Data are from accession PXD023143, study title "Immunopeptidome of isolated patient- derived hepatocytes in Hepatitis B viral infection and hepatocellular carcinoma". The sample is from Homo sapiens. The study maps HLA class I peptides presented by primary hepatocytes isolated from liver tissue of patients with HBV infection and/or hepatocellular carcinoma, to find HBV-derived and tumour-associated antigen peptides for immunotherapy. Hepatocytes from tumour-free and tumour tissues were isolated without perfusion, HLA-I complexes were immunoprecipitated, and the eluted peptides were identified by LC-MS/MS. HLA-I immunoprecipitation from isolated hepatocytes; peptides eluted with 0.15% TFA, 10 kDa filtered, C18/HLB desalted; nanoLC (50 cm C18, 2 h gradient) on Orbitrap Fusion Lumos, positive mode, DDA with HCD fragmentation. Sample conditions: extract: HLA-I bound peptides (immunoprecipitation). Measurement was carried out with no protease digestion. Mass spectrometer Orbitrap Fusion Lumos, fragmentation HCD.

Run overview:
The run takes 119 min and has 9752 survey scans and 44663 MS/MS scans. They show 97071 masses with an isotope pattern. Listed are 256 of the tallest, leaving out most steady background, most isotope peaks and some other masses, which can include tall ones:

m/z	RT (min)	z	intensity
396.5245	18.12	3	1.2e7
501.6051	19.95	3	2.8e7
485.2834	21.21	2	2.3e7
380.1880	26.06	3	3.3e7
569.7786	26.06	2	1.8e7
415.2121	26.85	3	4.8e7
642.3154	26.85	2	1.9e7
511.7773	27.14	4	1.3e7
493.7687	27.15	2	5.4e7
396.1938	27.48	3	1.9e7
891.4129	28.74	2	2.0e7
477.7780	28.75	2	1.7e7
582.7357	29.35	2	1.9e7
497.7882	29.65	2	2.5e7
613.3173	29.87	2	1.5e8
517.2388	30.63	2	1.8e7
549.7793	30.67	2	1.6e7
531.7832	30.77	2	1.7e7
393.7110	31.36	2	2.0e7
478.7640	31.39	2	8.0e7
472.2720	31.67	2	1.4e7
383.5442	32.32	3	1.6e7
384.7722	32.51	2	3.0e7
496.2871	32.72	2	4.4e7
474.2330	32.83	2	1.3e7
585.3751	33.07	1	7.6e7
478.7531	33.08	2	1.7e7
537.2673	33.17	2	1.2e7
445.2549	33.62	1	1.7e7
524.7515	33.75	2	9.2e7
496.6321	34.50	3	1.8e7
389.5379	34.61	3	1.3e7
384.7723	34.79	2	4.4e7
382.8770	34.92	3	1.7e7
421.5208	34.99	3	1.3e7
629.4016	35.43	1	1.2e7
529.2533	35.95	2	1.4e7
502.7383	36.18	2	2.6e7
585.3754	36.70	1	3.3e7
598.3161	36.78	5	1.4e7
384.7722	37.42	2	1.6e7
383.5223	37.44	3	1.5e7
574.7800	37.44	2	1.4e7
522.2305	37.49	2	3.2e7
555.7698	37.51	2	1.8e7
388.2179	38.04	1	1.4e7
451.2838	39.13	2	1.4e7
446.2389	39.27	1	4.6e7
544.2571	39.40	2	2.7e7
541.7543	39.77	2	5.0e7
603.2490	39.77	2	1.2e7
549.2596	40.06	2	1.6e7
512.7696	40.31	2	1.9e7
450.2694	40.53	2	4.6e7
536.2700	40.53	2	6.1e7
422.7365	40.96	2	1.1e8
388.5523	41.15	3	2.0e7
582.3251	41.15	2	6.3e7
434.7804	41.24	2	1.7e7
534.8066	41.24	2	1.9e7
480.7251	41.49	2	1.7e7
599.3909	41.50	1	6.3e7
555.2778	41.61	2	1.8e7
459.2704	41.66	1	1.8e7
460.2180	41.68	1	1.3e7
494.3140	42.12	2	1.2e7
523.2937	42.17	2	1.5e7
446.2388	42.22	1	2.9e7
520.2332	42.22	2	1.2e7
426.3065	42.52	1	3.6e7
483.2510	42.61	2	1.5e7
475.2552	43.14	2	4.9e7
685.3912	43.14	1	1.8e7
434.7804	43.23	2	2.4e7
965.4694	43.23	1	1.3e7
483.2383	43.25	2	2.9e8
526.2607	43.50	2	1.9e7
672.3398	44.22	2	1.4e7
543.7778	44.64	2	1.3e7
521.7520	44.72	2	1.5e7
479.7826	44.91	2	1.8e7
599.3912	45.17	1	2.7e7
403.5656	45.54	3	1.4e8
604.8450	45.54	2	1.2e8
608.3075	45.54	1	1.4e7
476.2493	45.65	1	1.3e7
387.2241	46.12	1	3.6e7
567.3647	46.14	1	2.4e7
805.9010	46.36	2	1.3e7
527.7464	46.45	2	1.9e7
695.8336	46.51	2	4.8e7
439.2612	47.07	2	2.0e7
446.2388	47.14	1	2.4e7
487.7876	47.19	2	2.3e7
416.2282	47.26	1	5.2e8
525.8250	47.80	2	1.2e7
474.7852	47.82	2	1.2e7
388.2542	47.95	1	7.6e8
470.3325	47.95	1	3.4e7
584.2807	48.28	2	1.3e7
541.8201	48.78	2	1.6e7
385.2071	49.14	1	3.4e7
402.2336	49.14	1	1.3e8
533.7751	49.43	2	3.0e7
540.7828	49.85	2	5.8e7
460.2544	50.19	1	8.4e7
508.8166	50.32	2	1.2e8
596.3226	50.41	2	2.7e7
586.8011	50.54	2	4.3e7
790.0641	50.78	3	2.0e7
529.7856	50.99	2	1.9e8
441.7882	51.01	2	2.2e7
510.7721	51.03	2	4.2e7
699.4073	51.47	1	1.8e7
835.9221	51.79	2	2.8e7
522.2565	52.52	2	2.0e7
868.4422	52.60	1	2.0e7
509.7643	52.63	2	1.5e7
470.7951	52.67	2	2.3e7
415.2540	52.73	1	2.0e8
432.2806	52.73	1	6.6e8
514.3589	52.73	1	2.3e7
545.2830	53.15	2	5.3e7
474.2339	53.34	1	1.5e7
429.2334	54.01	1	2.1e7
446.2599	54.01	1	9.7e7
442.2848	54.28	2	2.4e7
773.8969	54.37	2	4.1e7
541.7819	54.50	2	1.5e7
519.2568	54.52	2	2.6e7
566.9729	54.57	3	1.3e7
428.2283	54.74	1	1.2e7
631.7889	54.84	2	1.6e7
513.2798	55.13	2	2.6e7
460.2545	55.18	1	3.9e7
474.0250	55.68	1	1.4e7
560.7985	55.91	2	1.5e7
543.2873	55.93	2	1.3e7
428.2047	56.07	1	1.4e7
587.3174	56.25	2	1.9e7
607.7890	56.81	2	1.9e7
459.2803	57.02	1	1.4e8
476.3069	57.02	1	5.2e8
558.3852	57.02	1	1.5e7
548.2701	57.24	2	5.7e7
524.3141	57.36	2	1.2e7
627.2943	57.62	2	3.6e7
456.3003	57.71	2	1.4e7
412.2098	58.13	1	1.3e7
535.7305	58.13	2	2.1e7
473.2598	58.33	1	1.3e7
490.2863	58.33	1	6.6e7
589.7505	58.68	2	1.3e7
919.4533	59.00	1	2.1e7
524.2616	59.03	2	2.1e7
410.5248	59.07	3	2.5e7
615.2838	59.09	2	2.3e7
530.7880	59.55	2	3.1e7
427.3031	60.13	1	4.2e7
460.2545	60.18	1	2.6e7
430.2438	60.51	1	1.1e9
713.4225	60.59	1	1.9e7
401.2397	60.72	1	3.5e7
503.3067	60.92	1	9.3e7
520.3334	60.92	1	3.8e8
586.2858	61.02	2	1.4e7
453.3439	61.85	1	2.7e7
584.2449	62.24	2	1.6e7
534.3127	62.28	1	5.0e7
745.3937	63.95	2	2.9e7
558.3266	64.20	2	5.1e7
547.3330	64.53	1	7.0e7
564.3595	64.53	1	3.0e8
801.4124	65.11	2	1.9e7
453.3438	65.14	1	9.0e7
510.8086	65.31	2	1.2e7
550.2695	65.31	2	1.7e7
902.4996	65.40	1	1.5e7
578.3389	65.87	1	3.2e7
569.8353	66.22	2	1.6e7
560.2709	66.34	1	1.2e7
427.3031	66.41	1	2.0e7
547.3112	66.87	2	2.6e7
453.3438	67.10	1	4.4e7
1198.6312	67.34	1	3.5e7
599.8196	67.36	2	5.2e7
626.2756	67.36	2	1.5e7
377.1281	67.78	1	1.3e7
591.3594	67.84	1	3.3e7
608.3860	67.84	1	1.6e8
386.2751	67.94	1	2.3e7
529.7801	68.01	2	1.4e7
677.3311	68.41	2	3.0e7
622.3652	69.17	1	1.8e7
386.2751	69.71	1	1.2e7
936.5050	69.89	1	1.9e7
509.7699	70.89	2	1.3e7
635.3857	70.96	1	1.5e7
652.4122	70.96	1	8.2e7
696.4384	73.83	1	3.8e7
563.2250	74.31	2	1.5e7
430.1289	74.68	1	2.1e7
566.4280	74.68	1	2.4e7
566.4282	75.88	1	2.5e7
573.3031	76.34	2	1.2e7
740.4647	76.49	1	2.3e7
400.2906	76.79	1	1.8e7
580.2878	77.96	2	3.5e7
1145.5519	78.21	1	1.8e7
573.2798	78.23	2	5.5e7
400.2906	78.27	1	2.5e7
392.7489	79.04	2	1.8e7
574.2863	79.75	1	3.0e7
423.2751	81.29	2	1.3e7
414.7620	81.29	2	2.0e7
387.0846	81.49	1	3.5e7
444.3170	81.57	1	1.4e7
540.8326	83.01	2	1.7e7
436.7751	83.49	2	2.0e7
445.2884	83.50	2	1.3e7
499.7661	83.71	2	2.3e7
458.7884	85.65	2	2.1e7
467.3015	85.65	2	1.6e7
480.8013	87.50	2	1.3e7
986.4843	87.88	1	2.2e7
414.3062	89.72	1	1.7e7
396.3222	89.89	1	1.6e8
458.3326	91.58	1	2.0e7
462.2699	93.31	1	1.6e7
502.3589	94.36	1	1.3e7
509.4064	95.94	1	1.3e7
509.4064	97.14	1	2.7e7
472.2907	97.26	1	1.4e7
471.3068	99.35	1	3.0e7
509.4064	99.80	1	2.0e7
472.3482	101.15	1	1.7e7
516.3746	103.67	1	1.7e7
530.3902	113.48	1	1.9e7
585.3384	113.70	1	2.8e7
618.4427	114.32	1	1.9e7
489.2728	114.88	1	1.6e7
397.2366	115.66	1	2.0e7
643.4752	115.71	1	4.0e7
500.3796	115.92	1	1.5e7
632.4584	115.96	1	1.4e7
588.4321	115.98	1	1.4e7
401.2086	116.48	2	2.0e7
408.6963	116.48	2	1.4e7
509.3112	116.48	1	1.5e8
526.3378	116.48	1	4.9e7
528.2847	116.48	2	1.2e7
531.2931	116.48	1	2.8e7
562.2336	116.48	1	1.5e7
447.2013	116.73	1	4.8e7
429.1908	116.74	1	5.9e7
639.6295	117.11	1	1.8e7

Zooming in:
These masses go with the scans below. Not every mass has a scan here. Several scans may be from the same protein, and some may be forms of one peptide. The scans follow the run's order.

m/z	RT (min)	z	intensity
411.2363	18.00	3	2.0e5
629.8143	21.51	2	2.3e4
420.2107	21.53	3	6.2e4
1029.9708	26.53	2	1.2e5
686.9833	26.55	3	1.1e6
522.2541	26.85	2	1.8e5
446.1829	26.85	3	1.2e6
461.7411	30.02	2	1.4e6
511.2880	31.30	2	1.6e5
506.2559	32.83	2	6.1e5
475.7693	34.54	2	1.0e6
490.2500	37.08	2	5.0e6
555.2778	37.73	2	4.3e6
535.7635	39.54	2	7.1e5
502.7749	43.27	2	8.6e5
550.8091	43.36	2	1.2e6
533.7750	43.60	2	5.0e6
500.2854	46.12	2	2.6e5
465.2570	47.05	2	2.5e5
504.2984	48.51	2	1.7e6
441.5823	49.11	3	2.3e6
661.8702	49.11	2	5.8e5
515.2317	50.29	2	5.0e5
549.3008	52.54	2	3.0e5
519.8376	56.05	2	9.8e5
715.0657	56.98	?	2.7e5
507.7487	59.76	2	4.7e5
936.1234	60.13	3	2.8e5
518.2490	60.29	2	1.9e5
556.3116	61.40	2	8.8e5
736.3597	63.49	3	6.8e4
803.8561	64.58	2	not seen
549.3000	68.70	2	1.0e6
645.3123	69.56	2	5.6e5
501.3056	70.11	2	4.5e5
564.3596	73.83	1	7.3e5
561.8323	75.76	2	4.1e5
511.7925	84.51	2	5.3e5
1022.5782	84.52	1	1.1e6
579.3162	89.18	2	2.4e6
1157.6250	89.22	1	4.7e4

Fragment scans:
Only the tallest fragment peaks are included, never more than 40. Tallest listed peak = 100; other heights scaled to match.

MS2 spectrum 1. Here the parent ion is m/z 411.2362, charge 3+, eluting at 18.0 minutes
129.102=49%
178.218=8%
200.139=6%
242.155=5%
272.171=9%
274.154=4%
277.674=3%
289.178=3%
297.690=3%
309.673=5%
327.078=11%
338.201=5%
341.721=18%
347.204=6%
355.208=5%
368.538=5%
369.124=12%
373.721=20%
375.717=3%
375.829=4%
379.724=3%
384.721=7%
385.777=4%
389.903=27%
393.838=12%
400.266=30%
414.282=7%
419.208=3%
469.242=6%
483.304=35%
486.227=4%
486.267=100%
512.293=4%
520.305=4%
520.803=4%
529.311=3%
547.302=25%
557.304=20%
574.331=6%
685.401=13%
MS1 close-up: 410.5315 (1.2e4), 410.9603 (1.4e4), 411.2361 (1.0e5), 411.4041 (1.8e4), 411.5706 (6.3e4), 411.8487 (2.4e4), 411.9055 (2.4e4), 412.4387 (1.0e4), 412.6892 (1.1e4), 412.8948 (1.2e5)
Fragment ions: 400.27: y3, 547.30: y4, 274.15: y4++, 338.20: y5++, 373.72: y6++, 486.27: b4, 557.30: b5, 685.40: b6, 129.10: y1-H2O, 483.30: y4-CH4SO, 242.16: y4-CH4SO++, 341.72: y6-CH4SO++, 469.24: b4-NH3, 529.31: a5, 389.90: prec-CH4SO+++, 200.14: int. AK
Matches:
1) RTLDAKM(ox)PRK (90%)
From: La-related protein 1 (LARP1, Q6PKG0)

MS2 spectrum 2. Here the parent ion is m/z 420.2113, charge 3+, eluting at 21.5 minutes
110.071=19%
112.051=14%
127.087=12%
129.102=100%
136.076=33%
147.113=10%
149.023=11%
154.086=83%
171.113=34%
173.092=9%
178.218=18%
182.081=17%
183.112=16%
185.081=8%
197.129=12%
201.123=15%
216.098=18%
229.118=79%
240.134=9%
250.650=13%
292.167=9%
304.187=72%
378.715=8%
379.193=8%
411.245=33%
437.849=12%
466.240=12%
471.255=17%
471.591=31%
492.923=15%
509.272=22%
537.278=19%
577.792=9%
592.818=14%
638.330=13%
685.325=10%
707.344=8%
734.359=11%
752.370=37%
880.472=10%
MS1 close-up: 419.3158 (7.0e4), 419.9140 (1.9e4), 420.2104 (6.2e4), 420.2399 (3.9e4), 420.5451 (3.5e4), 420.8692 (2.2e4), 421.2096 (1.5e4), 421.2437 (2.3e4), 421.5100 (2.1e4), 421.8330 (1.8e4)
Fragment ions: 182.08: y1, 466.24: y3, 537.28: y4, 638.33: y5, 752.37: y6, 880.47: y7, 216.10: b2, 734.36: y6-H2O, 136.08: Imm-Y
Matches:
1) SQYKNTARQY (99%)
From: Actin-histidine N-methyltransferase (SETD3, Q86TU7)

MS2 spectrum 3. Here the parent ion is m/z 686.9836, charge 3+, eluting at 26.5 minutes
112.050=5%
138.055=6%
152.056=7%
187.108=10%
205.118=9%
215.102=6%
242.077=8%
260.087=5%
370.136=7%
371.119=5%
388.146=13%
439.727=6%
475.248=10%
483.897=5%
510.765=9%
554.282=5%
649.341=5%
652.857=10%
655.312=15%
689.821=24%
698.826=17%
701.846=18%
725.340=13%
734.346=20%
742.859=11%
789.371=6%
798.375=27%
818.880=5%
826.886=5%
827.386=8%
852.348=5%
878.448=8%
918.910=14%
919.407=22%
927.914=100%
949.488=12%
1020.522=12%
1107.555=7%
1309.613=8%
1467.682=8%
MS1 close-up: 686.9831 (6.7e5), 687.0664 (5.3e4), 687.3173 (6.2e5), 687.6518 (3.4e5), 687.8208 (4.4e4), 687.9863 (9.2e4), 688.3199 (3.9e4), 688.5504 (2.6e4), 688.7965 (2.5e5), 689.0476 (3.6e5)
Fragment ions: 205.12: y2, 649.34: b6, 878.45: b8, 439.73: b8++, 949.49: b9, 475.25: b9++, 1020.52: b10, 510.77: b10++, 1107.56: b11, 554.28: b11++, 1309.61: b13, 655.31: b13++, 698.83: b14++, 1467.68: b15, 734.35: b15++, 798.38: b16++, 826.89: b17++, 927.91: b19++, 187.11: y2-H2O, 689.82: b14-H2O++, 725.34: b15-H2O++, 789.37: b16-H2O++, 918.91: b19-H2O++, 919.41: b19-NH3++, 215.10: int. DV, 242.08: int. GSD-H2O, 260.09: int. GSD, 388.15: int. QGSD, 827.39: b17++ iso1
Matches:
1) RKGGSYTQAASSDSAQGSDVS (99%)
From: HLA class I histocompatibility antigen, A alpha chain (HLA-A, P04439)

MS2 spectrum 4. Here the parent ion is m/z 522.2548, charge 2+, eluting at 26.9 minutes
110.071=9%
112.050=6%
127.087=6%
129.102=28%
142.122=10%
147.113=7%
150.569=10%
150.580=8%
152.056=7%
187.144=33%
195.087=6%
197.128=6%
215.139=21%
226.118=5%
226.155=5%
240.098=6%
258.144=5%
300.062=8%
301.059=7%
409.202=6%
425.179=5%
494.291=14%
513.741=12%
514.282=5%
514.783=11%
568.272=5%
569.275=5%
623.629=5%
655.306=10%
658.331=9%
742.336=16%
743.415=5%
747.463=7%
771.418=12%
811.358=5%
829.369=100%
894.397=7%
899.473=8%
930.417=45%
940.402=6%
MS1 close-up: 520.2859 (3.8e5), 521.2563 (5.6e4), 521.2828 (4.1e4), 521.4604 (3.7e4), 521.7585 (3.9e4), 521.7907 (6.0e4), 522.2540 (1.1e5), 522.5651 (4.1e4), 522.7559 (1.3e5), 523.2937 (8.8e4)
Fragment ions: 568.27: y4, 655.31: y5, 742.34: y6, 829.37: y7, 930.42: y8, 215.14: b2, 811.36: y7-H2O, 197.13: b2-H2O, 187.14: a2, 513.74: prec-NH3++
Matches:
1) ITSSSTREY (99%)
From: Nidogen-1 (NID1, P14543)

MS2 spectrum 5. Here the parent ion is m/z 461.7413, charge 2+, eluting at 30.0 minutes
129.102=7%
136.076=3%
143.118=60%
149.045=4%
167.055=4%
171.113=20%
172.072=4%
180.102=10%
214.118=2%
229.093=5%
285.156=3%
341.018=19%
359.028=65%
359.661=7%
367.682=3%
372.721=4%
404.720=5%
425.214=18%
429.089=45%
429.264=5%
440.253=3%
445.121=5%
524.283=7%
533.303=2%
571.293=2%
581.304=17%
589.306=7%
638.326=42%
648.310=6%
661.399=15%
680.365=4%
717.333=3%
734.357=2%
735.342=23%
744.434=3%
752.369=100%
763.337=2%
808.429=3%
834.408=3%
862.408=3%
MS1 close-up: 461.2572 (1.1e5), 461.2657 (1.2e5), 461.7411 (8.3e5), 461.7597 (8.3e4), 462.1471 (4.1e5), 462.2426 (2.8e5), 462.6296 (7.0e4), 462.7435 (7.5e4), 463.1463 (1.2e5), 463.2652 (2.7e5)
Fragment ions: 425.21: y3, 524.28: y4, 581.30: y5, 638.33: y6, 752.37: y7, 171.11: b2, 285.16: b3, 734.36: y7-H2O, 735.34: y7-NH3, 367.68: y7-H2O++, 834.41: y8-NH3, 143.12: a2, 172.07: int. NG, 214.12: int. VN, 229.09: int. NGG, 136.08: Imm-Y
Matches:
1) AVNGGVSRY (99%)
From: Dedicator of cytokinesis protein 4 (DOCK4, Q8N1I0)

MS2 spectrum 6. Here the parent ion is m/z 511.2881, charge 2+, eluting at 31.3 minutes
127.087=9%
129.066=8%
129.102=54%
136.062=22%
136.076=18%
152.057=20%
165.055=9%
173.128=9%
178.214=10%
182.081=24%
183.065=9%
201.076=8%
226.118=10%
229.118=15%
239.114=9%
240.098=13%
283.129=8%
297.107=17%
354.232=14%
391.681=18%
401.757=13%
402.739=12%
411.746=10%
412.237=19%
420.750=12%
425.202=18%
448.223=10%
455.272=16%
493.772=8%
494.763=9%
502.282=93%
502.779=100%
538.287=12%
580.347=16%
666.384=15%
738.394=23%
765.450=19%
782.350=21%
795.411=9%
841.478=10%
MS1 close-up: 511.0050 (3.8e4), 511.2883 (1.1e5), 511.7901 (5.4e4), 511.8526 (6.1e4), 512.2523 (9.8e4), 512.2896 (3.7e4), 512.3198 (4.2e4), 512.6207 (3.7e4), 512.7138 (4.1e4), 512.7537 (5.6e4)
Fragment ions: 182.08: y1, 297.11: y2, 425.20: y3, 538.29: y4, 666.38: y5, 765.45: y6, 420.75: b7++, 239.11: b2-H2O, 240.10: b2-NH3, 580.35: b5-NH3, 354.23: b6-H2O++, 411.75: b7-H2O++, 412.24: b7-NH3++, 502.28: prec-H2O++, 502.78: prec-NH3++, 136.08: Imm-Y
Matches:
1) QQVKIKDY (99%)
From: Apolipoprotein B-100 (APOB, P04114)

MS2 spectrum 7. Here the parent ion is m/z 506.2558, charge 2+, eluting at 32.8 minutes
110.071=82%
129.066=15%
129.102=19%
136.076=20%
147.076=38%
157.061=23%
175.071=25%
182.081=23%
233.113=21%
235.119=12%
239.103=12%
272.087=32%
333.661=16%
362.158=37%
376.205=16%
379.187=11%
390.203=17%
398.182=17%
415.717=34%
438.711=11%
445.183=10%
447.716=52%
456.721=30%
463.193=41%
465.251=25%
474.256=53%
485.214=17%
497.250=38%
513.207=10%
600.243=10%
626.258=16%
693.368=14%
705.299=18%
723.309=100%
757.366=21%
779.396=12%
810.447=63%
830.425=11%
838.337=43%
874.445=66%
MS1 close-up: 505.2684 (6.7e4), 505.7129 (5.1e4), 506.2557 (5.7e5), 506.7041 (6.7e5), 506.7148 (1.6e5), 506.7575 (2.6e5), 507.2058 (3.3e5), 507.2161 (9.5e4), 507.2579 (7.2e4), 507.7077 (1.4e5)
Fragment ions: 233.11: y2, 474.26: y5, 874.45: y8, 235.12: b2, 333.66: b6++, 779.40: b7, 390.20: b7++, 447.72: b8++, 810.45: y8-CH4SO, 830.43: b8-CH4SO, 438.71: b8-H2O++, 497.25: prec-H2O++, 110.07: Imm-H
Matches:
1) HPRM(ox)GALDV (99%)
From: Formimidoyltransferase-cyclodeaminase (FTCD, O95954)
Probably mixed in: SSDPYHSGY/2 at m/z 506.70, with 175.07: b2, 182.08: y1, 239.10: y2, 463.19: y4, 626.26: y5, 723.31: y6, 838.34: y7

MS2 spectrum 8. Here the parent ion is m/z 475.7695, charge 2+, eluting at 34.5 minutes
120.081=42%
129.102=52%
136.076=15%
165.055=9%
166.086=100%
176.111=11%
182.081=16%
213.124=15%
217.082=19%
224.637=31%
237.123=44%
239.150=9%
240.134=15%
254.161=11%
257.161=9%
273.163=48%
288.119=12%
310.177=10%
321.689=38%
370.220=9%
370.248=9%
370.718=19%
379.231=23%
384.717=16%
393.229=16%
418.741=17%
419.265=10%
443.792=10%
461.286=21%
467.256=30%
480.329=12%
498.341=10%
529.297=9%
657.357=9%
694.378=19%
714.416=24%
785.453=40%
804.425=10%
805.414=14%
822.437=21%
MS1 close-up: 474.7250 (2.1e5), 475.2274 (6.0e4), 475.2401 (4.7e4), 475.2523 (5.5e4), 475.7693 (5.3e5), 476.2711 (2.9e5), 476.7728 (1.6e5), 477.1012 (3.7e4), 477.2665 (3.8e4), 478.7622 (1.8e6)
Fragment ions: 166.09: y1, 237.12: y2, 694.38: y6, 822.44: y7, 257.16: b2, 498.34: b4, 714.42: b6, 785.45: b7, 393.23: b7++, 804.43: y7-H2O, 805.41: y7-NH3, 239.15: b2-H2O, 240.13: b2-NH3, 480.33: b4-H2O, 384.72: b7-NH3++, 467.26: prec-NH3++, 217.08: int. SE, 288.12: int. SEA, 370.25: int. QKI, 120.08: Imm-F
Matches:
1) KQKISEAF (98%)
From: E3 ubiquitin-protein ligase DTX3L (DTX3L, Q8TDB6)

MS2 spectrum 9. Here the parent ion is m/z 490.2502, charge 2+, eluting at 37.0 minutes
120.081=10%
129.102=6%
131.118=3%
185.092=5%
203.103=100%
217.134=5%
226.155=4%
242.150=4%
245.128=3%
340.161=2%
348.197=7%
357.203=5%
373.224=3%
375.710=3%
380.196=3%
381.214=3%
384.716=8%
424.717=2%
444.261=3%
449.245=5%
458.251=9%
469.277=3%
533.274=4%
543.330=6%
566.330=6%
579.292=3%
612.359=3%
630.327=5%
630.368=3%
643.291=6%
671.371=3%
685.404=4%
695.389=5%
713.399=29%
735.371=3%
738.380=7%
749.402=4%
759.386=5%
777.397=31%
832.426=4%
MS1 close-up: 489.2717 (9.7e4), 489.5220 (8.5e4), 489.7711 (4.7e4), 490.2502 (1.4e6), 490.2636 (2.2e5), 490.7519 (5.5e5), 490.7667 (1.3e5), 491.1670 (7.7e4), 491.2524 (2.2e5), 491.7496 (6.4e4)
Fragment ions: 203.10: y2, 735.37: y7, 832.43: y8, 245.13: b2, 373.22: b3, 444.26: b4, 543.33: b5, 630.37: b6, 777.40: b7, 185.09: y2-H2O, 671.37: y7-CH4SO, 713.40: b7-CH4SO, 759.39: b7-H2O, 380.20: b7-H2O++, 217.13: a2, 749.40: a7, 458.25: prec-CH4SO++, 226.16: int. PK, 630.33: int. PKAVSM(ox), 120.08: Imm-F
Matches:
1) FPKAVSM(ox)PS (99%)
From: Apolipoprotein B-100 (APOB, P04114)

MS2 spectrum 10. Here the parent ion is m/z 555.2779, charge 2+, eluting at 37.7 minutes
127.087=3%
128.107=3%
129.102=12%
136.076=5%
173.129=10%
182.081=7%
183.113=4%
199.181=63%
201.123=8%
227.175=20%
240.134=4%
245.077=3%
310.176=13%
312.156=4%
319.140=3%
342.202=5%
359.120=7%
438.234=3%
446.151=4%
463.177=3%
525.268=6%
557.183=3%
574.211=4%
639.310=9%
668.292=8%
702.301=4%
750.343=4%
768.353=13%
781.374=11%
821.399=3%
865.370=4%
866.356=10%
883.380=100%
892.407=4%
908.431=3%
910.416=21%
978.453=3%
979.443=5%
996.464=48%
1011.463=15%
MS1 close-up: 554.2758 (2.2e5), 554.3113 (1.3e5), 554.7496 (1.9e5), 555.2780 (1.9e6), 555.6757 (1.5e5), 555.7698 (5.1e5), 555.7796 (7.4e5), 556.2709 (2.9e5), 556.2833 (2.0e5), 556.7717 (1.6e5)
Fragment ions: 182.08: y1, 310.18: y2, 438.23: y3, 525.27: y4, 639.31: y5, 768.35: y6, 883.38: y7, 996.46: y8, 227.18: b2, 342.20: b3, 750.34: y6-H2O, 865.37: y7-H2O, 866.36: y7-NH3, 978.45: y8-H2O, 979.44: y8-NH3, 199.18: a2, 245.08: int. DE, 359.12: int. DEN, 446.15: int. DENS, 136.08: Imm-Y
Matches:
1) ILDENSQKY (99%)
From: Dedicator of cytokinesis protein 4 (DOCK4, Q8N1I0)
Probably mixed in: VTEIDQDKY/2 at m/z 555.77, with 201.12: b2, 668.29: y5, 781.37: y6, 910.42: y7, 1011.46: y8

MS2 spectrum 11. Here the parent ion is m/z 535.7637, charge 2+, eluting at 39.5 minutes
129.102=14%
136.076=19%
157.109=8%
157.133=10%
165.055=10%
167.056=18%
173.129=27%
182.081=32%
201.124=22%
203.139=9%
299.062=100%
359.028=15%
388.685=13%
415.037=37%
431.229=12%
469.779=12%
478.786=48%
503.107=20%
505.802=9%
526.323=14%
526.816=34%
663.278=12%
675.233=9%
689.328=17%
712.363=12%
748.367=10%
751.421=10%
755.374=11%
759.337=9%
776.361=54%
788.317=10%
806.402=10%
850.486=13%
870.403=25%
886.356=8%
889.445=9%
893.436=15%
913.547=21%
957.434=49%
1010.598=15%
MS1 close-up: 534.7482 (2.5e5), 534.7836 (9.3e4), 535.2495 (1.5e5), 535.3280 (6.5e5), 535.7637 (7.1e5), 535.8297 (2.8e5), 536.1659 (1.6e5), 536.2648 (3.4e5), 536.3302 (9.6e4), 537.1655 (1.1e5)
Fragment ions: 182.08: y1, 755.37: y6, 870.40: y7, 957.43: y8, 201.12: b2, 776.36: b7, 388.69: b7++, 889.45: b8, 806.40: y7-CH4SO, 893.44: y8-CH4SO, 712.36: b7-CH4SO, 759.34: b7-NH3, 173.13: a2, 748.37: a7, 136.08: Imm-Y
Matches:
1) ISDGKM(ox)QLY (99%)
From: Zinc finger protein 607 (ZNF607, Q96SK3)

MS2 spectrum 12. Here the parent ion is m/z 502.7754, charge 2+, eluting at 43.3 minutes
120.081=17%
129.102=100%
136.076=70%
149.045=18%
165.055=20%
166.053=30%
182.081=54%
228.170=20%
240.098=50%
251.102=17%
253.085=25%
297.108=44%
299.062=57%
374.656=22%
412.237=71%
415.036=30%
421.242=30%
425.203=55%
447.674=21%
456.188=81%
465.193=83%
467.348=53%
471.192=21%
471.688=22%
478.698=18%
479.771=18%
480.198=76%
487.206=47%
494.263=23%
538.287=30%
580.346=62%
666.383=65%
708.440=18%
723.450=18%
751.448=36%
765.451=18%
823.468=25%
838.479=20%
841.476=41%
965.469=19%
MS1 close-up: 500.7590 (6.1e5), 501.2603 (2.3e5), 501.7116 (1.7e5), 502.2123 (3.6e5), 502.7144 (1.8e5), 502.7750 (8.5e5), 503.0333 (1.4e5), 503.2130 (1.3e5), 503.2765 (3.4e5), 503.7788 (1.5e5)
Compared with scan 6, this peptide measures about 17.03 Da lighter. Recurring here: scan 6's y1, y2, y3, y4, y5 and y6. Moved by the same mass, divided by the ion's charge: scan 6's b7++ to 412.24.
Fragment ions: 182.08: y1, 297.11: y2, 425.20: y3, 538.29: y4, 666.38: y5, 765.45: y6, 240.10: b2, 580.35: b5, 708.44: b6, 823.47: b7, 412.24: b7++, 494.26: prec-NH3++, 136.08: Imm-Y
Matches:
1) (pyro)-QQVKIKDY (99%)
From: Apolipoprotein B-100 (APOB, P04114)

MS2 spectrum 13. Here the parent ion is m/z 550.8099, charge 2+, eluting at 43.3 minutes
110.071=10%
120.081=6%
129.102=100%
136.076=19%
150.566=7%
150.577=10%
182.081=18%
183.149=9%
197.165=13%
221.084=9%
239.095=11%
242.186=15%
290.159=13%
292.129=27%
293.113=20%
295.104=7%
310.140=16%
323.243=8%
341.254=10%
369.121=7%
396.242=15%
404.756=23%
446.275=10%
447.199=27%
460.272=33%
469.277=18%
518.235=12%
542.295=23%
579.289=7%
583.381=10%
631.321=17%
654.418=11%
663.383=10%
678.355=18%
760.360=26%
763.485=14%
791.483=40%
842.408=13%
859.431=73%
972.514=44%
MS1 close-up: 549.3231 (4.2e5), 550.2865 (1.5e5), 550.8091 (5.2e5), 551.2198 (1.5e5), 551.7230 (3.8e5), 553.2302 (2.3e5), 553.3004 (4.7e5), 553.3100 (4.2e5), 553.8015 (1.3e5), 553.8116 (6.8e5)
Fragment ions: 182.08: y1, 310.14: y2, 447.20: y3, 518.24: y4, 631.32: y5, 760.36: y6, 859.43: y7, 972.51: y8, 242.19: b2, 341.25: b3, 583.38: b5, 654.42: b6, 791.48: b7, 396.24: b7++, 460.27: b8++, 292.13: y2-H2O, 293.11: y2-NH3, 842.41: y7-NH3, 323.24: b3-H2O, 763.49: a7, 542.30: prec-NH3++, 110.07: Imm-H, 136.08: Imm-Y
Matches:
1) KLVELAHQY (99%)
From: Apolipoprotein B-100 (APOB, P04114)

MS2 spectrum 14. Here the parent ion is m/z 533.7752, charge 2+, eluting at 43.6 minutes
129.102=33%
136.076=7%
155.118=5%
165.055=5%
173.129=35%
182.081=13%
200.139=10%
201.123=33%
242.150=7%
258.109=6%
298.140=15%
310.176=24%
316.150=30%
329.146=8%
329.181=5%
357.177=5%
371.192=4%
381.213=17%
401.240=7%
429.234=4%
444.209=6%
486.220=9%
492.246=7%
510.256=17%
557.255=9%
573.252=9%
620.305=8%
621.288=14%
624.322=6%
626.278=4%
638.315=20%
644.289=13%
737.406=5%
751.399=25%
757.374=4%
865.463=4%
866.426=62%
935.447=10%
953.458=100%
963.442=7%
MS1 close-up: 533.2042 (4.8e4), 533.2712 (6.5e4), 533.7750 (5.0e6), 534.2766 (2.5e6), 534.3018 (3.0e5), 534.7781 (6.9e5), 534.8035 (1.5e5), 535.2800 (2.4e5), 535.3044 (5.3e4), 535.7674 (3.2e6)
Fragment ions: 182.08: y1, 310.18: y2, 381.21: y3, 510.26: y4, 638.32: y5, 751.40: y6, 866.43: y7, 953.46: y8, 201.12: b2, 316.15: b3, 429.23: b4, 757.37: b7, 492.25: y4-H2O, 620.31: y5-H2O, 621.29: y5-NH3, 935.45: y8-H2O, 298.14: b3-H2O, 173.13: a2, 401.24: a4, 200.14: int. AK, 242.15: int. LQ, 258.11: int. QE, 329.15: int. QEA, 329.18: int. EAK, 357.18: int. DLQ, 371.19: int. LQE, 444.21: int. SDLQ, 486.22: int. DLQE, 136.08: Imm-Y
Matches:
1) LSDLQEAKY (99%)
From: Coagulation factor VIII (F8, P00451)

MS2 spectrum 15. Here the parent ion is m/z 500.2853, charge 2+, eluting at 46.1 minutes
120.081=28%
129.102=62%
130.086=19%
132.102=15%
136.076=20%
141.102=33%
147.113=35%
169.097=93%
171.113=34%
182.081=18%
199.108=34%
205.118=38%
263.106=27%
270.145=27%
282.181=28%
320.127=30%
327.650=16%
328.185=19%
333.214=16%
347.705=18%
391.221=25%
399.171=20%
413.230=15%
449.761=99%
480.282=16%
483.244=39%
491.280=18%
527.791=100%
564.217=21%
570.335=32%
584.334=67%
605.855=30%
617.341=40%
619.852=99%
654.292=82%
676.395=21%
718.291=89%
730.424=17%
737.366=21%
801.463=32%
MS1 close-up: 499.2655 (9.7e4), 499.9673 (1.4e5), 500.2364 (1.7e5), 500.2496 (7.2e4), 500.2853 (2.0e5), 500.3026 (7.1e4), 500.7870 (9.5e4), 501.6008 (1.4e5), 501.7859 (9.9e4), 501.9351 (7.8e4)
Fragment ions: 205.12: y2, 333.21: y3, 480.28: y4, 617.34: y5, 730.42: y6, 801.46: y7, 449.76: y8++, 199.11: b2, 270.15: b3, 171.11: a2, 491.28: prec-H2O++, 282.18: int. PAL, 413.23: int. HFK, 120.08: Imm-F
Matches:
1) TPALHFKSV (99%)
From: Apolipoprotein B-100 (APOB, P04114)

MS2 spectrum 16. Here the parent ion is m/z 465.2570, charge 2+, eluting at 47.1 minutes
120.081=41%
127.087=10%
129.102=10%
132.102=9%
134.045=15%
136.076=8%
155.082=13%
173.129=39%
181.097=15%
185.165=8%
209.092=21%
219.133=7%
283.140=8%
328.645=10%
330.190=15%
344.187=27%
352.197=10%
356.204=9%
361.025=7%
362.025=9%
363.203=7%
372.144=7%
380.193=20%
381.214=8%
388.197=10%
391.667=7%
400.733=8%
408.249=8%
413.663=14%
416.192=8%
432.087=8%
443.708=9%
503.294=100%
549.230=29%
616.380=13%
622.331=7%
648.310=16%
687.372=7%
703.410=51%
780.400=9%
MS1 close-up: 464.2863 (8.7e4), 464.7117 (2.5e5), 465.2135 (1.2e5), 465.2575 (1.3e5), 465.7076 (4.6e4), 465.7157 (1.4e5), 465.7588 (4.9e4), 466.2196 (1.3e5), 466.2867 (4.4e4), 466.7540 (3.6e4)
Fragment ions: 132.10: y1, 219.13: y2, 503.29: y5, 616.38: y6, 703.41: y7, 400.73: y8++, 209.09: b2-H2O, 622.33: b6-H2O, 780.40: b8-H2O
Matches:
1) EPSIGRASL (99%)
From: Nidogen-1 (NID1, P14543)

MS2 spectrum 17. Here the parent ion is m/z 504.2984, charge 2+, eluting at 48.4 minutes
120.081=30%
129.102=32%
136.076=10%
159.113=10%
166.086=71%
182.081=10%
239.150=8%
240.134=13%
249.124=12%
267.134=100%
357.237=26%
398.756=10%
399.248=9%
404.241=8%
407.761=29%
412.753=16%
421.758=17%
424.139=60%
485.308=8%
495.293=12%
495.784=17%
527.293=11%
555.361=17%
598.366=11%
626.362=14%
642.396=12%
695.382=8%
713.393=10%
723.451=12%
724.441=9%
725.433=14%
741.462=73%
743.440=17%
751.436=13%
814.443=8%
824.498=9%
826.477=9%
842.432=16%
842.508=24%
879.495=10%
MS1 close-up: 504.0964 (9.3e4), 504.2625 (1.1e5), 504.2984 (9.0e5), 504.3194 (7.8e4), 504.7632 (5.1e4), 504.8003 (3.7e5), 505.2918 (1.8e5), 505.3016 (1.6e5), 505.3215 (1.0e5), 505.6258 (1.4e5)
Fragment ions: 166.09: y1, 267.13: y2, 751.44: y7, 879.50: y8, 555.36: b5, 642.40: b6, 741.46: b7, 842.51: b8, 421.76: b8++, 249.12: y2-H2O, 239.15: b2-H2O, 240.13: b2-NH3, 723.45: b7-H2O, 724.44: b7-NH3, 824.50: b8-H2O, 412.75: b8-H2O++, 495.29: prec-H2O++, 495.78: prec-NH3++, 120.08: Imm-F
Matches:
1) KQKGLSVTF (99%)
From: Actin-histidine N-methyltransferase (SETD3, Q86TU7)

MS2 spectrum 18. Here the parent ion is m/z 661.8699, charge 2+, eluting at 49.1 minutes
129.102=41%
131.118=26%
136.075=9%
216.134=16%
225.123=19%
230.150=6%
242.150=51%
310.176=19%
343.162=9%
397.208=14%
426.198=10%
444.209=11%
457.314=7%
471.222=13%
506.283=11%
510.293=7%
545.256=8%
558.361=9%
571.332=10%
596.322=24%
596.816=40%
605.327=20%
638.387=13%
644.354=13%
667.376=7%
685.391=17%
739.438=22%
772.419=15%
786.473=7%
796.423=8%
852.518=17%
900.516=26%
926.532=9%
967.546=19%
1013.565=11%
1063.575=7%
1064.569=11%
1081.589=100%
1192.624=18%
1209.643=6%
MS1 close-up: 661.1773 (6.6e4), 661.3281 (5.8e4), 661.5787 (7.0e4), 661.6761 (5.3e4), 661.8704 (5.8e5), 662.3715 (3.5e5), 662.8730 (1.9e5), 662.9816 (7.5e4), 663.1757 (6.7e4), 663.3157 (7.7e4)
Fragment ions: 310.18: y2, 397.21: y3, 510.29: y4, 638.39: y5, 739.44: y6, 852.52: y7, 967.55: y8, 1081.59: y9, 1209.64: y10, 605.33: y10++, 242.15: b2, 471.22: b4, 926.53: b8, 1013.57: b9, 571.33: b10++, 1063.58: y9-H2O, 1064.57: y9-NH3, 1192.62: y10-NH3, 596.32: y10-H2O++, 596.82: y10-NH3++, 225.12: b2-NH3, 796.42: b7-NH3, 216.13: int. SK, 230.15: int. TK, 343.16: int. NDL, 444.21: int. NDLT, 457.31: int. KLSK, 136.08: Imm-Y
Matches:
1) IQNDLTKLSKY (99%)
From: Caveolae-associated protein 2 (CAVIN2, O95810)

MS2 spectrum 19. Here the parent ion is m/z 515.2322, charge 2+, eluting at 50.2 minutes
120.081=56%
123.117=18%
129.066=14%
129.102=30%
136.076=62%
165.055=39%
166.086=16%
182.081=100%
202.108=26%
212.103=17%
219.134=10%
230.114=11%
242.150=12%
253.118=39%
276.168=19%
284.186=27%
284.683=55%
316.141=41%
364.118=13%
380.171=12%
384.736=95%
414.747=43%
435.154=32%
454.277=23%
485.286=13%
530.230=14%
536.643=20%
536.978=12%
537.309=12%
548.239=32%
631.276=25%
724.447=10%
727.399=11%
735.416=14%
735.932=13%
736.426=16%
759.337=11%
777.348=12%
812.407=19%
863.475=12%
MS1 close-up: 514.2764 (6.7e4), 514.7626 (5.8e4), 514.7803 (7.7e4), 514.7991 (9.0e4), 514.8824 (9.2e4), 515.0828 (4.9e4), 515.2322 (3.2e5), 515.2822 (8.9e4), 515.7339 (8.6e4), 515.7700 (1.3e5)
Fragment ions: 182.08: y1, 253.12: y2, 364.12: b3, 435.15: b4, 548.24: b5, 777.35: b7, 530.23: b5-H2O, 631.28: b6-H2O, 759.34: b7-H2O, 136.08: Imm-Y
Matches:
1) TM(ox)DALTQAY (99%)
From: CUGBP Elav-like family member 2 (CELF2, O95319)

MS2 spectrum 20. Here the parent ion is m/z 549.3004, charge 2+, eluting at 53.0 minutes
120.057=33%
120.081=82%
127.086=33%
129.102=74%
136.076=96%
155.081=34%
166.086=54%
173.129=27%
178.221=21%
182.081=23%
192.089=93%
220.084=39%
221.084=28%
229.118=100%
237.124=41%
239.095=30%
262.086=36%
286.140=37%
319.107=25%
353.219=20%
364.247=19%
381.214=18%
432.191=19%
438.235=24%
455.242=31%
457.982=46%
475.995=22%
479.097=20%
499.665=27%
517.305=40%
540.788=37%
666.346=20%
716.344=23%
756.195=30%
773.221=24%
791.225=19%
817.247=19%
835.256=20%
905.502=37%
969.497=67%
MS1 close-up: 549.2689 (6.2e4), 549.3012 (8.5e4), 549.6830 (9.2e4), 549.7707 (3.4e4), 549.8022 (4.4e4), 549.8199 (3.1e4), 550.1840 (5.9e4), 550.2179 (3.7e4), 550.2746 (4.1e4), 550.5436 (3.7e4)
Fragment ions: 716.34: y6, 969.50: y8, 455.24: b7++, 905.50: y8-CH4SO, 364.25: b3-H2O, 540.79: prec-NH3++
Matches:
1) KPRPPWM(ox)GL (75%)
From: Coagulation factor VIII (F8, P00451), if the peptide is right

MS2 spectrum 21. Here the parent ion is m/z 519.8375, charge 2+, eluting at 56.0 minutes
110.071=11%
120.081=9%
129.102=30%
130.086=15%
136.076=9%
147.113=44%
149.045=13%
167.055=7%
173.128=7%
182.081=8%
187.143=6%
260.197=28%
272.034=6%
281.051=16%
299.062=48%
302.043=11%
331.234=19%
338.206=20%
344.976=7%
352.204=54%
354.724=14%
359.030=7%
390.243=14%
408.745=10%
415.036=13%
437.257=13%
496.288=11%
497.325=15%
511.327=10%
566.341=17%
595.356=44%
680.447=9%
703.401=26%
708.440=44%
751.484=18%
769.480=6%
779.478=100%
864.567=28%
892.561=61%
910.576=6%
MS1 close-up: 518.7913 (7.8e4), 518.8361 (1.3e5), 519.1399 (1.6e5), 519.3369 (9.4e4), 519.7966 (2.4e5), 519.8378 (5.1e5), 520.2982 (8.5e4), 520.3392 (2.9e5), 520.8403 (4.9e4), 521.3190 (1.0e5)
Fragment ions: 147.11: y1, 260.20: y2, 331.23: y3, 769.48: y7, 496.29: b4, 595.36: b5, 708.44: b6, 354.72: b6++, 779.48: b7, 390.24: b7++, 892.56: b8, 129.10: y1-H2O, 130.09: y1-NH3, 680.45: a6, 751.48: a7, 864.57: a8, 511.33: prec-NH3++
Matches:
1) RLPEVIALK (99%)
From: Serine palmitoyltransferase 2 (SPTLC2, O15270)

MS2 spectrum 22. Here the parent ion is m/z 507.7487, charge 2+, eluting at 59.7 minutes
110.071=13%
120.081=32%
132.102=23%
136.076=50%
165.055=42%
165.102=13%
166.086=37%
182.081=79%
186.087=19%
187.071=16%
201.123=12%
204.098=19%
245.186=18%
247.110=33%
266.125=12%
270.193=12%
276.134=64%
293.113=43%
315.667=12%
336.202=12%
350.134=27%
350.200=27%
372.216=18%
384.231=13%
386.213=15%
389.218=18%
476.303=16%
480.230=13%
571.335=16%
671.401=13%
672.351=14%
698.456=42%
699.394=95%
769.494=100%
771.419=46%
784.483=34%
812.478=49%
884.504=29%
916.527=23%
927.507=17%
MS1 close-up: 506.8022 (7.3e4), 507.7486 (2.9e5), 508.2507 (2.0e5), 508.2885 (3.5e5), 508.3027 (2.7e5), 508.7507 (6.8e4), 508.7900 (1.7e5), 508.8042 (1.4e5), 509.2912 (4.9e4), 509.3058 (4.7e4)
Fragment ions: 182.08: y1, 276.13: b2, 389.22: b3, 293.11: y2-NH3, 350.13: y3-NH3, 120.08: Imm-F, 136.08: Imm-Y
Matches:
1) FQITASGQY (65%)
From: Coagulation factor VIII (F8, P00451), if the peptide is right
Probably mixed in: VM(ox)APRTVLL/2 at m/z 508.30, with 132.10: y1, 245.19: y2, 247.11: b2, 672.35: b6, 698.46: y6, 769.49: y7, 771.42: b7, 884.50: b8, 916.53: y8

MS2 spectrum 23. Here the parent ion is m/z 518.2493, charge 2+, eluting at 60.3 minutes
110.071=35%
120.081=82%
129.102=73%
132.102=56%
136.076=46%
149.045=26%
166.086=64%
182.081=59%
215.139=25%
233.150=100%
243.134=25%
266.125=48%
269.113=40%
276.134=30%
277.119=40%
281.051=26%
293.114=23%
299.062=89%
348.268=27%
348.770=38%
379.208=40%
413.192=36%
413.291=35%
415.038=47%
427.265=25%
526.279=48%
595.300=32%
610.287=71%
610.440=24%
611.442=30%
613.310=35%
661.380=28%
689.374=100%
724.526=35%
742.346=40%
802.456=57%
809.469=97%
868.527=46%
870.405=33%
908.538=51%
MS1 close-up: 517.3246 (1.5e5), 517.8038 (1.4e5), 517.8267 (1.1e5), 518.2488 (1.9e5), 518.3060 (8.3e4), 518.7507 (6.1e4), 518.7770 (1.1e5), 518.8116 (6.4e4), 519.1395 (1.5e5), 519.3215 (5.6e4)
Fragment ions: 166.09: y1, 266.13: b2, 413.19: b3, 526.28: b4, 613.31: b5, 742.35: b6, 870.41: b7, 276.13: y2-H2O, 277.12: y2-NH3, 595.30: b5-H2O, 110.07: Imm-H, 120.08: Imm-F
Matches:
1) HQFLSEQF (99%)
From: E3 ubiquitin-protein ligase DTX3L (DTX3L, Q8TDB6)

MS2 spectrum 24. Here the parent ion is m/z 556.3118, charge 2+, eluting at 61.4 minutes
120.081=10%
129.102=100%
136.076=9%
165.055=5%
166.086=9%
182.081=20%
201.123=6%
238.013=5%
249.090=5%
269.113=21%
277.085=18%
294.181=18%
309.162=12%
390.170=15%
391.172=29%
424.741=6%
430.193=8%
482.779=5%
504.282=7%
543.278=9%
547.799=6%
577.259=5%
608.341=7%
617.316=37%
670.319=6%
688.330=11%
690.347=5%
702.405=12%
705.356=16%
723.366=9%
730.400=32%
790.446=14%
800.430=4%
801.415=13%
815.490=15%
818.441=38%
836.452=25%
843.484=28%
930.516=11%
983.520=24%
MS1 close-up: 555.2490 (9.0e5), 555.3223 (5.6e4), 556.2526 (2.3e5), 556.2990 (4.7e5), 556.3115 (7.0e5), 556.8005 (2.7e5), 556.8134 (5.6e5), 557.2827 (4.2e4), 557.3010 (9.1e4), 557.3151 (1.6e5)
Fragment ions: 166.09: y1, 294.18: y2, 608.34: y5, 723.37: y6, 836.45: y7, 983.52: y8, 504.28: b4, 705.36: b6, 818.44: b7, 688.33: b6-NH3, 800.43: b7-H2O, 801.42: b7-NH3, 790.45: a7, 547.80: prec-NH3++, 430.19: int. LDSN, 120.08: Imm-F
Matches:
1) KFLDSNIKF (99%)
From: Apolipoprotein B-100 (APOB, P04114)

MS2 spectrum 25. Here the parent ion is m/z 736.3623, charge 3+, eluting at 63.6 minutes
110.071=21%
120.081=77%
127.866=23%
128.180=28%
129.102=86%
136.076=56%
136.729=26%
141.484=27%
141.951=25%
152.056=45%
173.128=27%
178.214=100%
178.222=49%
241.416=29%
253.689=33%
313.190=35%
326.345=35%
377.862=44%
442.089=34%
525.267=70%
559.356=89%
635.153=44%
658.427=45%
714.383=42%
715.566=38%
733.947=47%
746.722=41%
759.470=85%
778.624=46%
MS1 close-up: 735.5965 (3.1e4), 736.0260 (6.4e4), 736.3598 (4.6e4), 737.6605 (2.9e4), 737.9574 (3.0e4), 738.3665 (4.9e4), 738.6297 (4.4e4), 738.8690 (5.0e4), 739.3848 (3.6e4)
Fragment ions: no assignments
Matches: no peptide assigned

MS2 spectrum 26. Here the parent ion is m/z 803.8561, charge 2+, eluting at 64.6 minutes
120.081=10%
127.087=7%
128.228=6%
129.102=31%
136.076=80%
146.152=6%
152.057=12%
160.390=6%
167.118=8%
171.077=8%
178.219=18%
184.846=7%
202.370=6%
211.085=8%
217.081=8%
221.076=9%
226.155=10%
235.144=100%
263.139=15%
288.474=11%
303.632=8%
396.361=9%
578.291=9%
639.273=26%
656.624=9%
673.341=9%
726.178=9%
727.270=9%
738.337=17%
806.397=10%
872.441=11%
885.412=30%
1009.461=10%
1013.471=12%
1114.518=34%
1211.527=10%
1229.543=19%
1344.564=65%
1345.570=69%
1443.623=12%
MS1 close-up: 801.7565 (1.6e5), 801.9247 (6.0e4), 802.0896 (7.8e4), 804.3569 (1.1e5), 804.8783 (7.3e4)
Fragment ions: 221.08: y2, 639.27: y5, 738.34: y6, 885.41: y7, 1013.47: y8, 1114.52: y9, 1229.54: y10, 1344.56: y11, 1443.62: y12, 263.14: b2, 1211.53: y10-H2O, 235.14: a2, 217.08: int. DT, 120.08: Imm-F, 136.08: Imm-Y, 1345.57: y11 iso1
Matches:
1) YVDDTQFVRFDSD (99%)
From: HLA class I histocompatibility antigen, A alpha chain (HLA-A, P04439) (or a close relative)

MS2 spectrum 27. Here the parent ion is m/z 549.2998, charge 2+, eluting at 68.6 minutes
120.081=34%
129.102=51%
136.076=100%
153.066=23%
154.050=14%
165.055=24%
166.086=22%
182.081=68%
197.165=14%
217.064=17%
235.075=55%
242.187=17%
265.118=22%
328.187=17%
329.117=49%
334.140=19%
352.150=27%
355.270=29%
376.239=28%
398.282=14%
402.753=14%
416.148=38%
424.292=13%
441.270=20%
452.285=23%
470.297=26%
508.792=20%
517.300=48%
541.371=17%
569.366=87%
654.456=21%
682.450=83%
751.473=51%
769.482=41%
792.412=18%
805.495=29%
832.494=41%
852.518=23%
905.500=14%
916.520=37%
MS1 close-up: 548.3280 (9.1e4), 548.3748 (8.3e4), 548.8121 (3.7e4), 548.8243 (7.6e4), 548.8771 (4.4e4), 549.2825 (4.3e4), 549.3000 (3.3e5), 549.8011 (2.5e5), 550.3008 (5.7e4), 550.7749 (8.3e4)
Fragment ions: 182.08: y1, 329.12: y2, 416.15: y3, 242.19: b2, 355.27: b3, 470.30: b4, 569.37: b5, 682.45: b6, 769.48: b7, 916.52: b8, 265.12: y2-CH4SO, 352.15: y3-CH4SO, 792.41: y7-CH4SO, 905.50: y8-CH4SO, 452.29: b4-H2O, 751.47: b7-H2O, 376.24: b7-H2O++, 852.52: b8-CH4SO, 541.37: a5, 654.46: a6, 517.30: prec-CH4SO++, 217.06: int. SM(ox)-H2O, 235.08: int. SM(ox), 328.19: int. IDV, 441.27: int. LIDV, 136.08: Imm-Y
Matches:
1) KLIDVISM(ox)Y (99%)
From: Apolipoprotein B-100 (APOB, P04114)

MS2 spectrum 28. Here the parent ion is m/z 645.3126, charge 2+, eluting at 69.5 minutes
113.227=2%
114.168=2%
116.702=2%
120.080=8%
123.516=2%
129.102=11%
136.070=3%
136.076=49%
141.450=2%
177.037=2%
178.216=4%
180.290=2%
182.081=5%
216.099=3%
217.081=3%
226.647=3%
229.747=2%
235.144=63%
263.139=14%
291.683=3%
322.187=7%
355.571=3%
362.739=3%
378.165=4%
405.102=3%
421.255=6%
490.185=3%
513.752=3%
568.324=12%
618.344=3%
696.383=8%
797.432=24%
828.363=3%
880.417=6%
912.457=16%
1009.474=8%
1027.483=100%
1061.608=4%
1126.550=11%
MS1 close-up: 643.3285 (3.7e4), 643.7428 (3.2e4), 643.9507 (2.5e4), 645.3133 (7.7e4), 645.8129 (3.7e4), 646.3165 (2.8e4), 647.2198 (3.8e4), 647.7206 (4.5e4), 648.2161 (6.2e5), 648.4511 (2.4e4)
Compared with scan 26, this peptide measures about 317.09 Da lighter. The peaks in common include that scan's b2. Shifted by that mass: that scan's y5 to 322.19 (y2 here), y6 to 421.26 (y3 here), y7 to 568.32 (y4 here), y8 to 696.38 (y5 here), y9 to 797.43 (y6 here).
Fragment ions: 322.19: y2, 421.26: y3, 568.32: y4, 696.38: y5, 797.43: y6, 912.46: y7, 1027.48: y8, 1126.55: y9, 263.14: b2, 378.17: b3, 1009.47: y8-H2O, 235.14: a2, 217.08: int. DT, 120.08: Imm-F, 136.08: Imm-Y
Matches:
1) YVDDTQFVRF (99%)
From: HLA class I histocompatibility antigen, A alpha chain (HLA-A, P04439) (or a close relative)

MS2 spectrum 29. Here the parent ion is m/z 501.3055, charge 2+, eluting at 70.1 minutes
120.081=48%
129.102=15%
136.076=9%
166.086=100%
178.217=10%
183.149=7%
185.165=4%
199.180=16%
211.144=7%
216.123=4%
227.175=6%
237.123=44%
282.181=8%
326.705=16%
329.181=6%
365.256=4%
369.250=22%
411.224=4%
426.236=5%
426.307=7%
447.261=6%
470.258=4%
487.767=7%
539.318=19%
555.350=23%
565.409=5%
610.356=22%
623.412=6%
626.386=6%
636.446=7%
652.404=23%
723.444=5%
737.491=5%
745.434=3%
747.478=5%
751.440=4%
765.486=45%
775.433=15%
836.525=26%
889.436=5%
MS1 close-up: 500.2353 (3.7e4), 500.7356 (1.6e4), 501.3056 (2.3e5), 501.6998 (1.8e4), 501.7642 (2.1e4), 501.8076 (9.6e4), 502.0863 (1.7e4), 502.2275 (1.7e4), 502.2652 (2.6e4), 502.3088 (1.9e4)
Fragment ions: 166.09: y1, 237.12: y2, 447.26: y4, 775.43: y7, 227.18: b2, 426.31: b4, 555.35: b5, 652.40: b6, 326.71: b6++, 765.49: b7, 836.53: b8, 747.48: b7-H2O, 199.18: a2, 737.49: a7, 183.15: int. PL-CO, 211.14: int. PL, 282.18: int. PLA, 329.18: int. KAE, 411.22: int. AEPL, 426.24: int. KAEP, 120.08: Imm-F
Matches:
1) LLKAEPLAF (99%)
From: Apolipoprotein B-100 (APOB, P04114)

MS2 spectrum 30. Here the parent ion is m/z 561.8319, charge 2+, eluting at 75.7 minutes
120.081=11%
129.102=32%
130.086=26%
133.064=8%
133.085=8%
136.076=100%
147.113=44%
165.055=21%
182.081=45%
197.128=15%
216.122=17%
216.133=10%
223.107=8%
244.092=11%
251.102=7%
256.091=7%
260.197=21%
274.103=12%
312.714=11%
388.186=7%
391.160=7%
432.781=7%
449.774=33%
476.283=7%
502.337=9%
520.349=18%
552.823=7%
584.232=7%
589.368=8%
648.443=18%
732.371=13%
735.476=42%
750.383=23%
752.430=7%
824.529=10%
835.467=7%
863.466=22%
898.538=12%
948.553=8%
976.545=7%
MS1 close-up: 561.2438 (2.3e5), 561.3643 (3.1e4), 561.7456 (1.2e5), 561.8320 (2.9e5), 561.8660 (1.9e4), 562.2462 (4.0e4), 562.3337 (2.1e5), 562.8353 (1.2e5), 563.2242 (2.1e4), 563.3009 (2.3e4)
Fragment ions: 147.11: y1, 260.20: y2, 520.35: y4, 648.44: y5, 735.48: y6, 898.54: y7, 449.77: y7++, 388.19: b3, 750.38: b6, 863.47: b7, 976.55: b8, 129.10: y1-H2O, 130.09: y1-NH3, 502.34: y4-H2O, 732.37: b6-H2O, 197.13: a2, 835.47: a7, 948.55: a8, 552.82: prec-H2O++, 216.13: int. SK, 223.11: int. YS-CO, 251.10: int. YS, 476.28: int. SKFL, 120.08: Imm-F, 136.08: Imm-Y
Matches:
1) (pyro)-QLYSKFLLK (99%)
From: Apolipoprotein B-100 (APOB, P04114)

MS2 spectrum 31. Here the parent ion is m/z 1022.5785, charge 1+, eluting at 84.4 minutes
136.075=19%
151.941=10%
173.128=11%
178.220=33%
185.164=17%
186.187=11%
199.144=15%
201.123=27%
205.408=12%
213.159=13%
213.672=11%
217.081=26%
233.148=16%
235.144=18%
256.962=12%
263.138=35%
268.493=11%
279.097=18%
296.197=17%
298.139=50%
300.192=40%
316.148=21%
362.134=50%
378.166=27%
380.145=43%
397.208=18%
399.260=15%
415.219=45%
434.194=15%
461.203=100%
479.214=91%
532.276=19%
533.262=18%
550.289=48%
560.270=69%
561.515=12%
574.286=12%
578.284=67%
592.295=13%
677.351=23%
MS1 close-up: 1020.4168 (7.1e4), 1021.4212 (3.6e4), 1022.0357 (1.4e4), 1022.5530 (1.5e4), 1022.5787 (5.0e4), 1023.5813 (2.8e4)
Fragment ions: 233.15: y2, 263.14: b2, 378.17: b3, 479.21: b4, 578.28: b5, 677.35: b6, 461.20: b4-H2O, 560.27: b5-H2O, 235.14: a2, 550.29: a5, 173.13: int. TV-CO, 185.16: int. VI-CO, 199.14: int. VV, 201.12: int. TV, 213.16: int. VI, 217.08: int. DT, 279.10: int. YD, 298.14: int. DTV-H2O, 300.19: int. TVV, 316.15: int. DTV, 362.13: int. YDT-H2O, 380.15: int. YDT, 415.22: int. DTVV, 136.08: Imm-Y
Matches:
1) VYDTVVITL (95%)
From: Coagulation factor VIII (F8, P00451)

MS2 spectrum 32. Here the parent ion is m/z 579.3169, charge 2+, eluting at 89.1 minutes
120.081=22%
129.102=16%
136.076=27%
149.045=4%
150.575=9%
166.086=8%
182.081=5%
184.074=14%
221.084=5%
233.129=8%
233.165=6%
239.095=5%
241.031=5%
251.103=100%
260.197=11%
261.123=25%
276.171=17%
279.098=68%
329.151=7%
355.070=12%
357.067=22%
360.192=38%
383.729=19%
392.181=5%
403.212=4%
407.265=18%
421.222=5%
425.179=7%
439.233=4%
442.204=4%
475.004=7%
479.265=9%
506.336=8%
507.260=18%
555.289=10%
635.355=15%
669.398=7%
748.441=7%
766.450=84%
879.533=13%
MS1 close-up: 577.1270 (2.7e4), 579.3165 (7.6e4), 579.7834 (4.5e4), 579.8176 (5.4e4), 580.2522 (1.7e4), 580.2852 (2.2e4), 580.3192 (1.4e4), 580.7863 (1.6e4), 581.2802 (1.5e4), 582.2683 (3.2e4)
Fragment ions: 260.20: y2, 407.27: y3, 506.34: y4, 669.40: y5, 766.45: y6, 383.73: y6++, 879.53: y7, 279.10: b2, 392.18: b3, 251.10: a2, 233.13: int. PY-CO, 261.12: int. PY, 276.17: int. FK, 360.19: int. PYV, 507.26: int. PYVF, 635.36: int. PYVFK, 120.08: Imm-F, 136.08: Imm-Y
Matches:
1) DYIPYVFKL (99%)
From: Apolipoprotein B-100 (APOB, P04114)

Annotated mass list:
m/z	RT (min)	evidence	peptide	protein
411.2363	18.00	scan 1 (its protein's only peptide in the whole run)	RTLDAKM(ox)PRK	LARP1 (rests on one peptide)
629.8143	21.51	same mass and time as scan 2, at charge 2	SQYKNTARQY	SETD3
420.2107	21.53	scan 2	SQYKNTARQY	SETD3
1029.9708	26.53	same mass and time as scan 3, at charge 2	RKGGSYTQAASSDSAQGSDVS	HLA-A
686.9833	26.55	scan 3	RKGGSYTQAASSDSAQGSDVS	HLA-A
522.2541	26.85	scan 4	ITSSSTREY	NID1
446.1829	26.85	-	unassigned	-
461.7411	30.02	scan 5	AVNGGVSRY	DOCK4
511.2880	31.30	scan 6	QQVKIKDY	APOB
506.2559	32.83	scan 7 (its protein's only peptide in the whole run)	HPRM(ox)GALDV	FTCD (rests on one peptide)
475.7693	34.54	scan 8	KQKISEAF	DTX3L
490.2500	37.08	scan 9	FPKAVSM(ox)PS	APOB
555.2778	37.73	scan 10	ILDENSQKY	DOCK4
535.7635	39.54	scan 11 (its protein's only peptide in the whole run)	ISDGKM(ox)QLY	ZNF607 (rests on one peptide)
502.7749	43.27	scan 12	(pyro)-QQVKIKDY	APOB
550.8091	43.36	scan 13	KLVELAHQY	APOB
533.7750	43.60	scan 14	LSDLQEAKY	F8
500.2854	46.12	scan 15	TPALHFKSV	APOB
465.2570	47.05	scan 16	EPSIGRASL	NID1
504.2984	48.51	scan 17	KQKGLSVTF	SETD3
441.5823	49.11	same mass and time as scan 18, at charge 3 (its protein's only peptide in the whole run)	IQNDLTKLSKY	CAVIN2 (rests on one peptide)
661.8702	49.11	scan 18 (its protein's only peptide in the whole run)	IQNDLTKLSKY	CAVIN2 (rests on one peptide)
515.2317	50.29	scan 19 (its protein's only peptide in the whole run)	TM(ox)DALTQAY	CELF2 (rests on one peptide)
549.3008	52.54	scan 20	KPRPPWM(ox)GL (uncertain)	F8, if the peptide is right
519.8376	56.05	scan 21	RLPEVIALK	SPTLC2
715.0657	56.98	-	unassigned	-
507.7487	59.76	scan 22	FQITASGQY (uncertain)	F8, if the peptide is right
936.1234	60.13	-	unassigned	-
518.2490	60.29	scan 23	HQFLSEQF	DTX3L
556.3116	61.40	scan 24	KFLDSNIKF	APOB
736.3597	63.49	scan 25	unassigned	-
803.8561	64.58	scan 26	YVDDTQFVRFDSD	HLA-A (or a close relative)
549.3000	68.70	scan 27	KLIDVISM(ox)Y	APOB
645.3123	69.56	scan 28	YVDDTQFVRF	HLA-A (or a close relative)
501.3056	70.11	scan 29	LLKAEPLAF	APOB
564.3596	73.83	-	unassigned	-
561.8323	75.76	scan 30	(pyro)-QLYSKFLLK	APOB
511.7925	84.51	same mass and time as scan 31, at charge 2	VYDTVVITL	F8
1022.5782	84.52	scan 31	VYDTVVITL	F8
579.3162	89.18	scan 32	DYIPYVFKL	APOB
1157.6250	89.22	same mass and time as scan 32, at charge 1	DYIPYVFKL	APOB

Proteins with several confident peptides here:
- Scans 2 and 17: 2 peptides of Actin-histidine N-methyltransferase (SETD3, Q86TU7). These scans cover residues 63-71 and 208-217 of its 594 residues.
- Scans 3, 26 and 28: 3 peptides of HLA class I histocompatibility antigen, A alpha chain (HLA-A, P04439). These scans cover residues 51-63 and 339-359 of its 365 residues. 2 of the peptides could also come from a close relative.
- Scans 4 and 16: 2 peptides of Nidogen-1 (NID1, P14543). These scans cover residues 581-589 and 999-1007 of its 1247 residues.
- Scans 5 and 10: 2 peptides of Dedicator of cytokinesis protein 4 (DOCK4, Q8N1I0). These scans cover residues 626-634 and 1512-1520 of its 1966 residues.
- Scans 6, 9, 12, 13, 15, 24, 27, 29, 30 and 32: 9 peptides of Apolipoprotein B-100 (APOB, P04114). These scans cover residues 1318-1326, 1429-1437, 1926-1940, 2360-2368, 2382-2389, 3274-3282, 4261-4269 and 4339-4347 of its 4563 residues.
- Scans 8 and 23: 2 peptides of E3 ubiquitin-protein ligase DTX3L (DTX3L, Q8TDB6). These scans cover residues 185-192 and 354-361 of its 740 residues.
- Scans 14 and 31: 2 peptides of Coagulation factor VIII (F8, P00451). These scans cover residues 99-107 and 824-832 of its 2351 residues. Scans 20 and 22 may belong here too.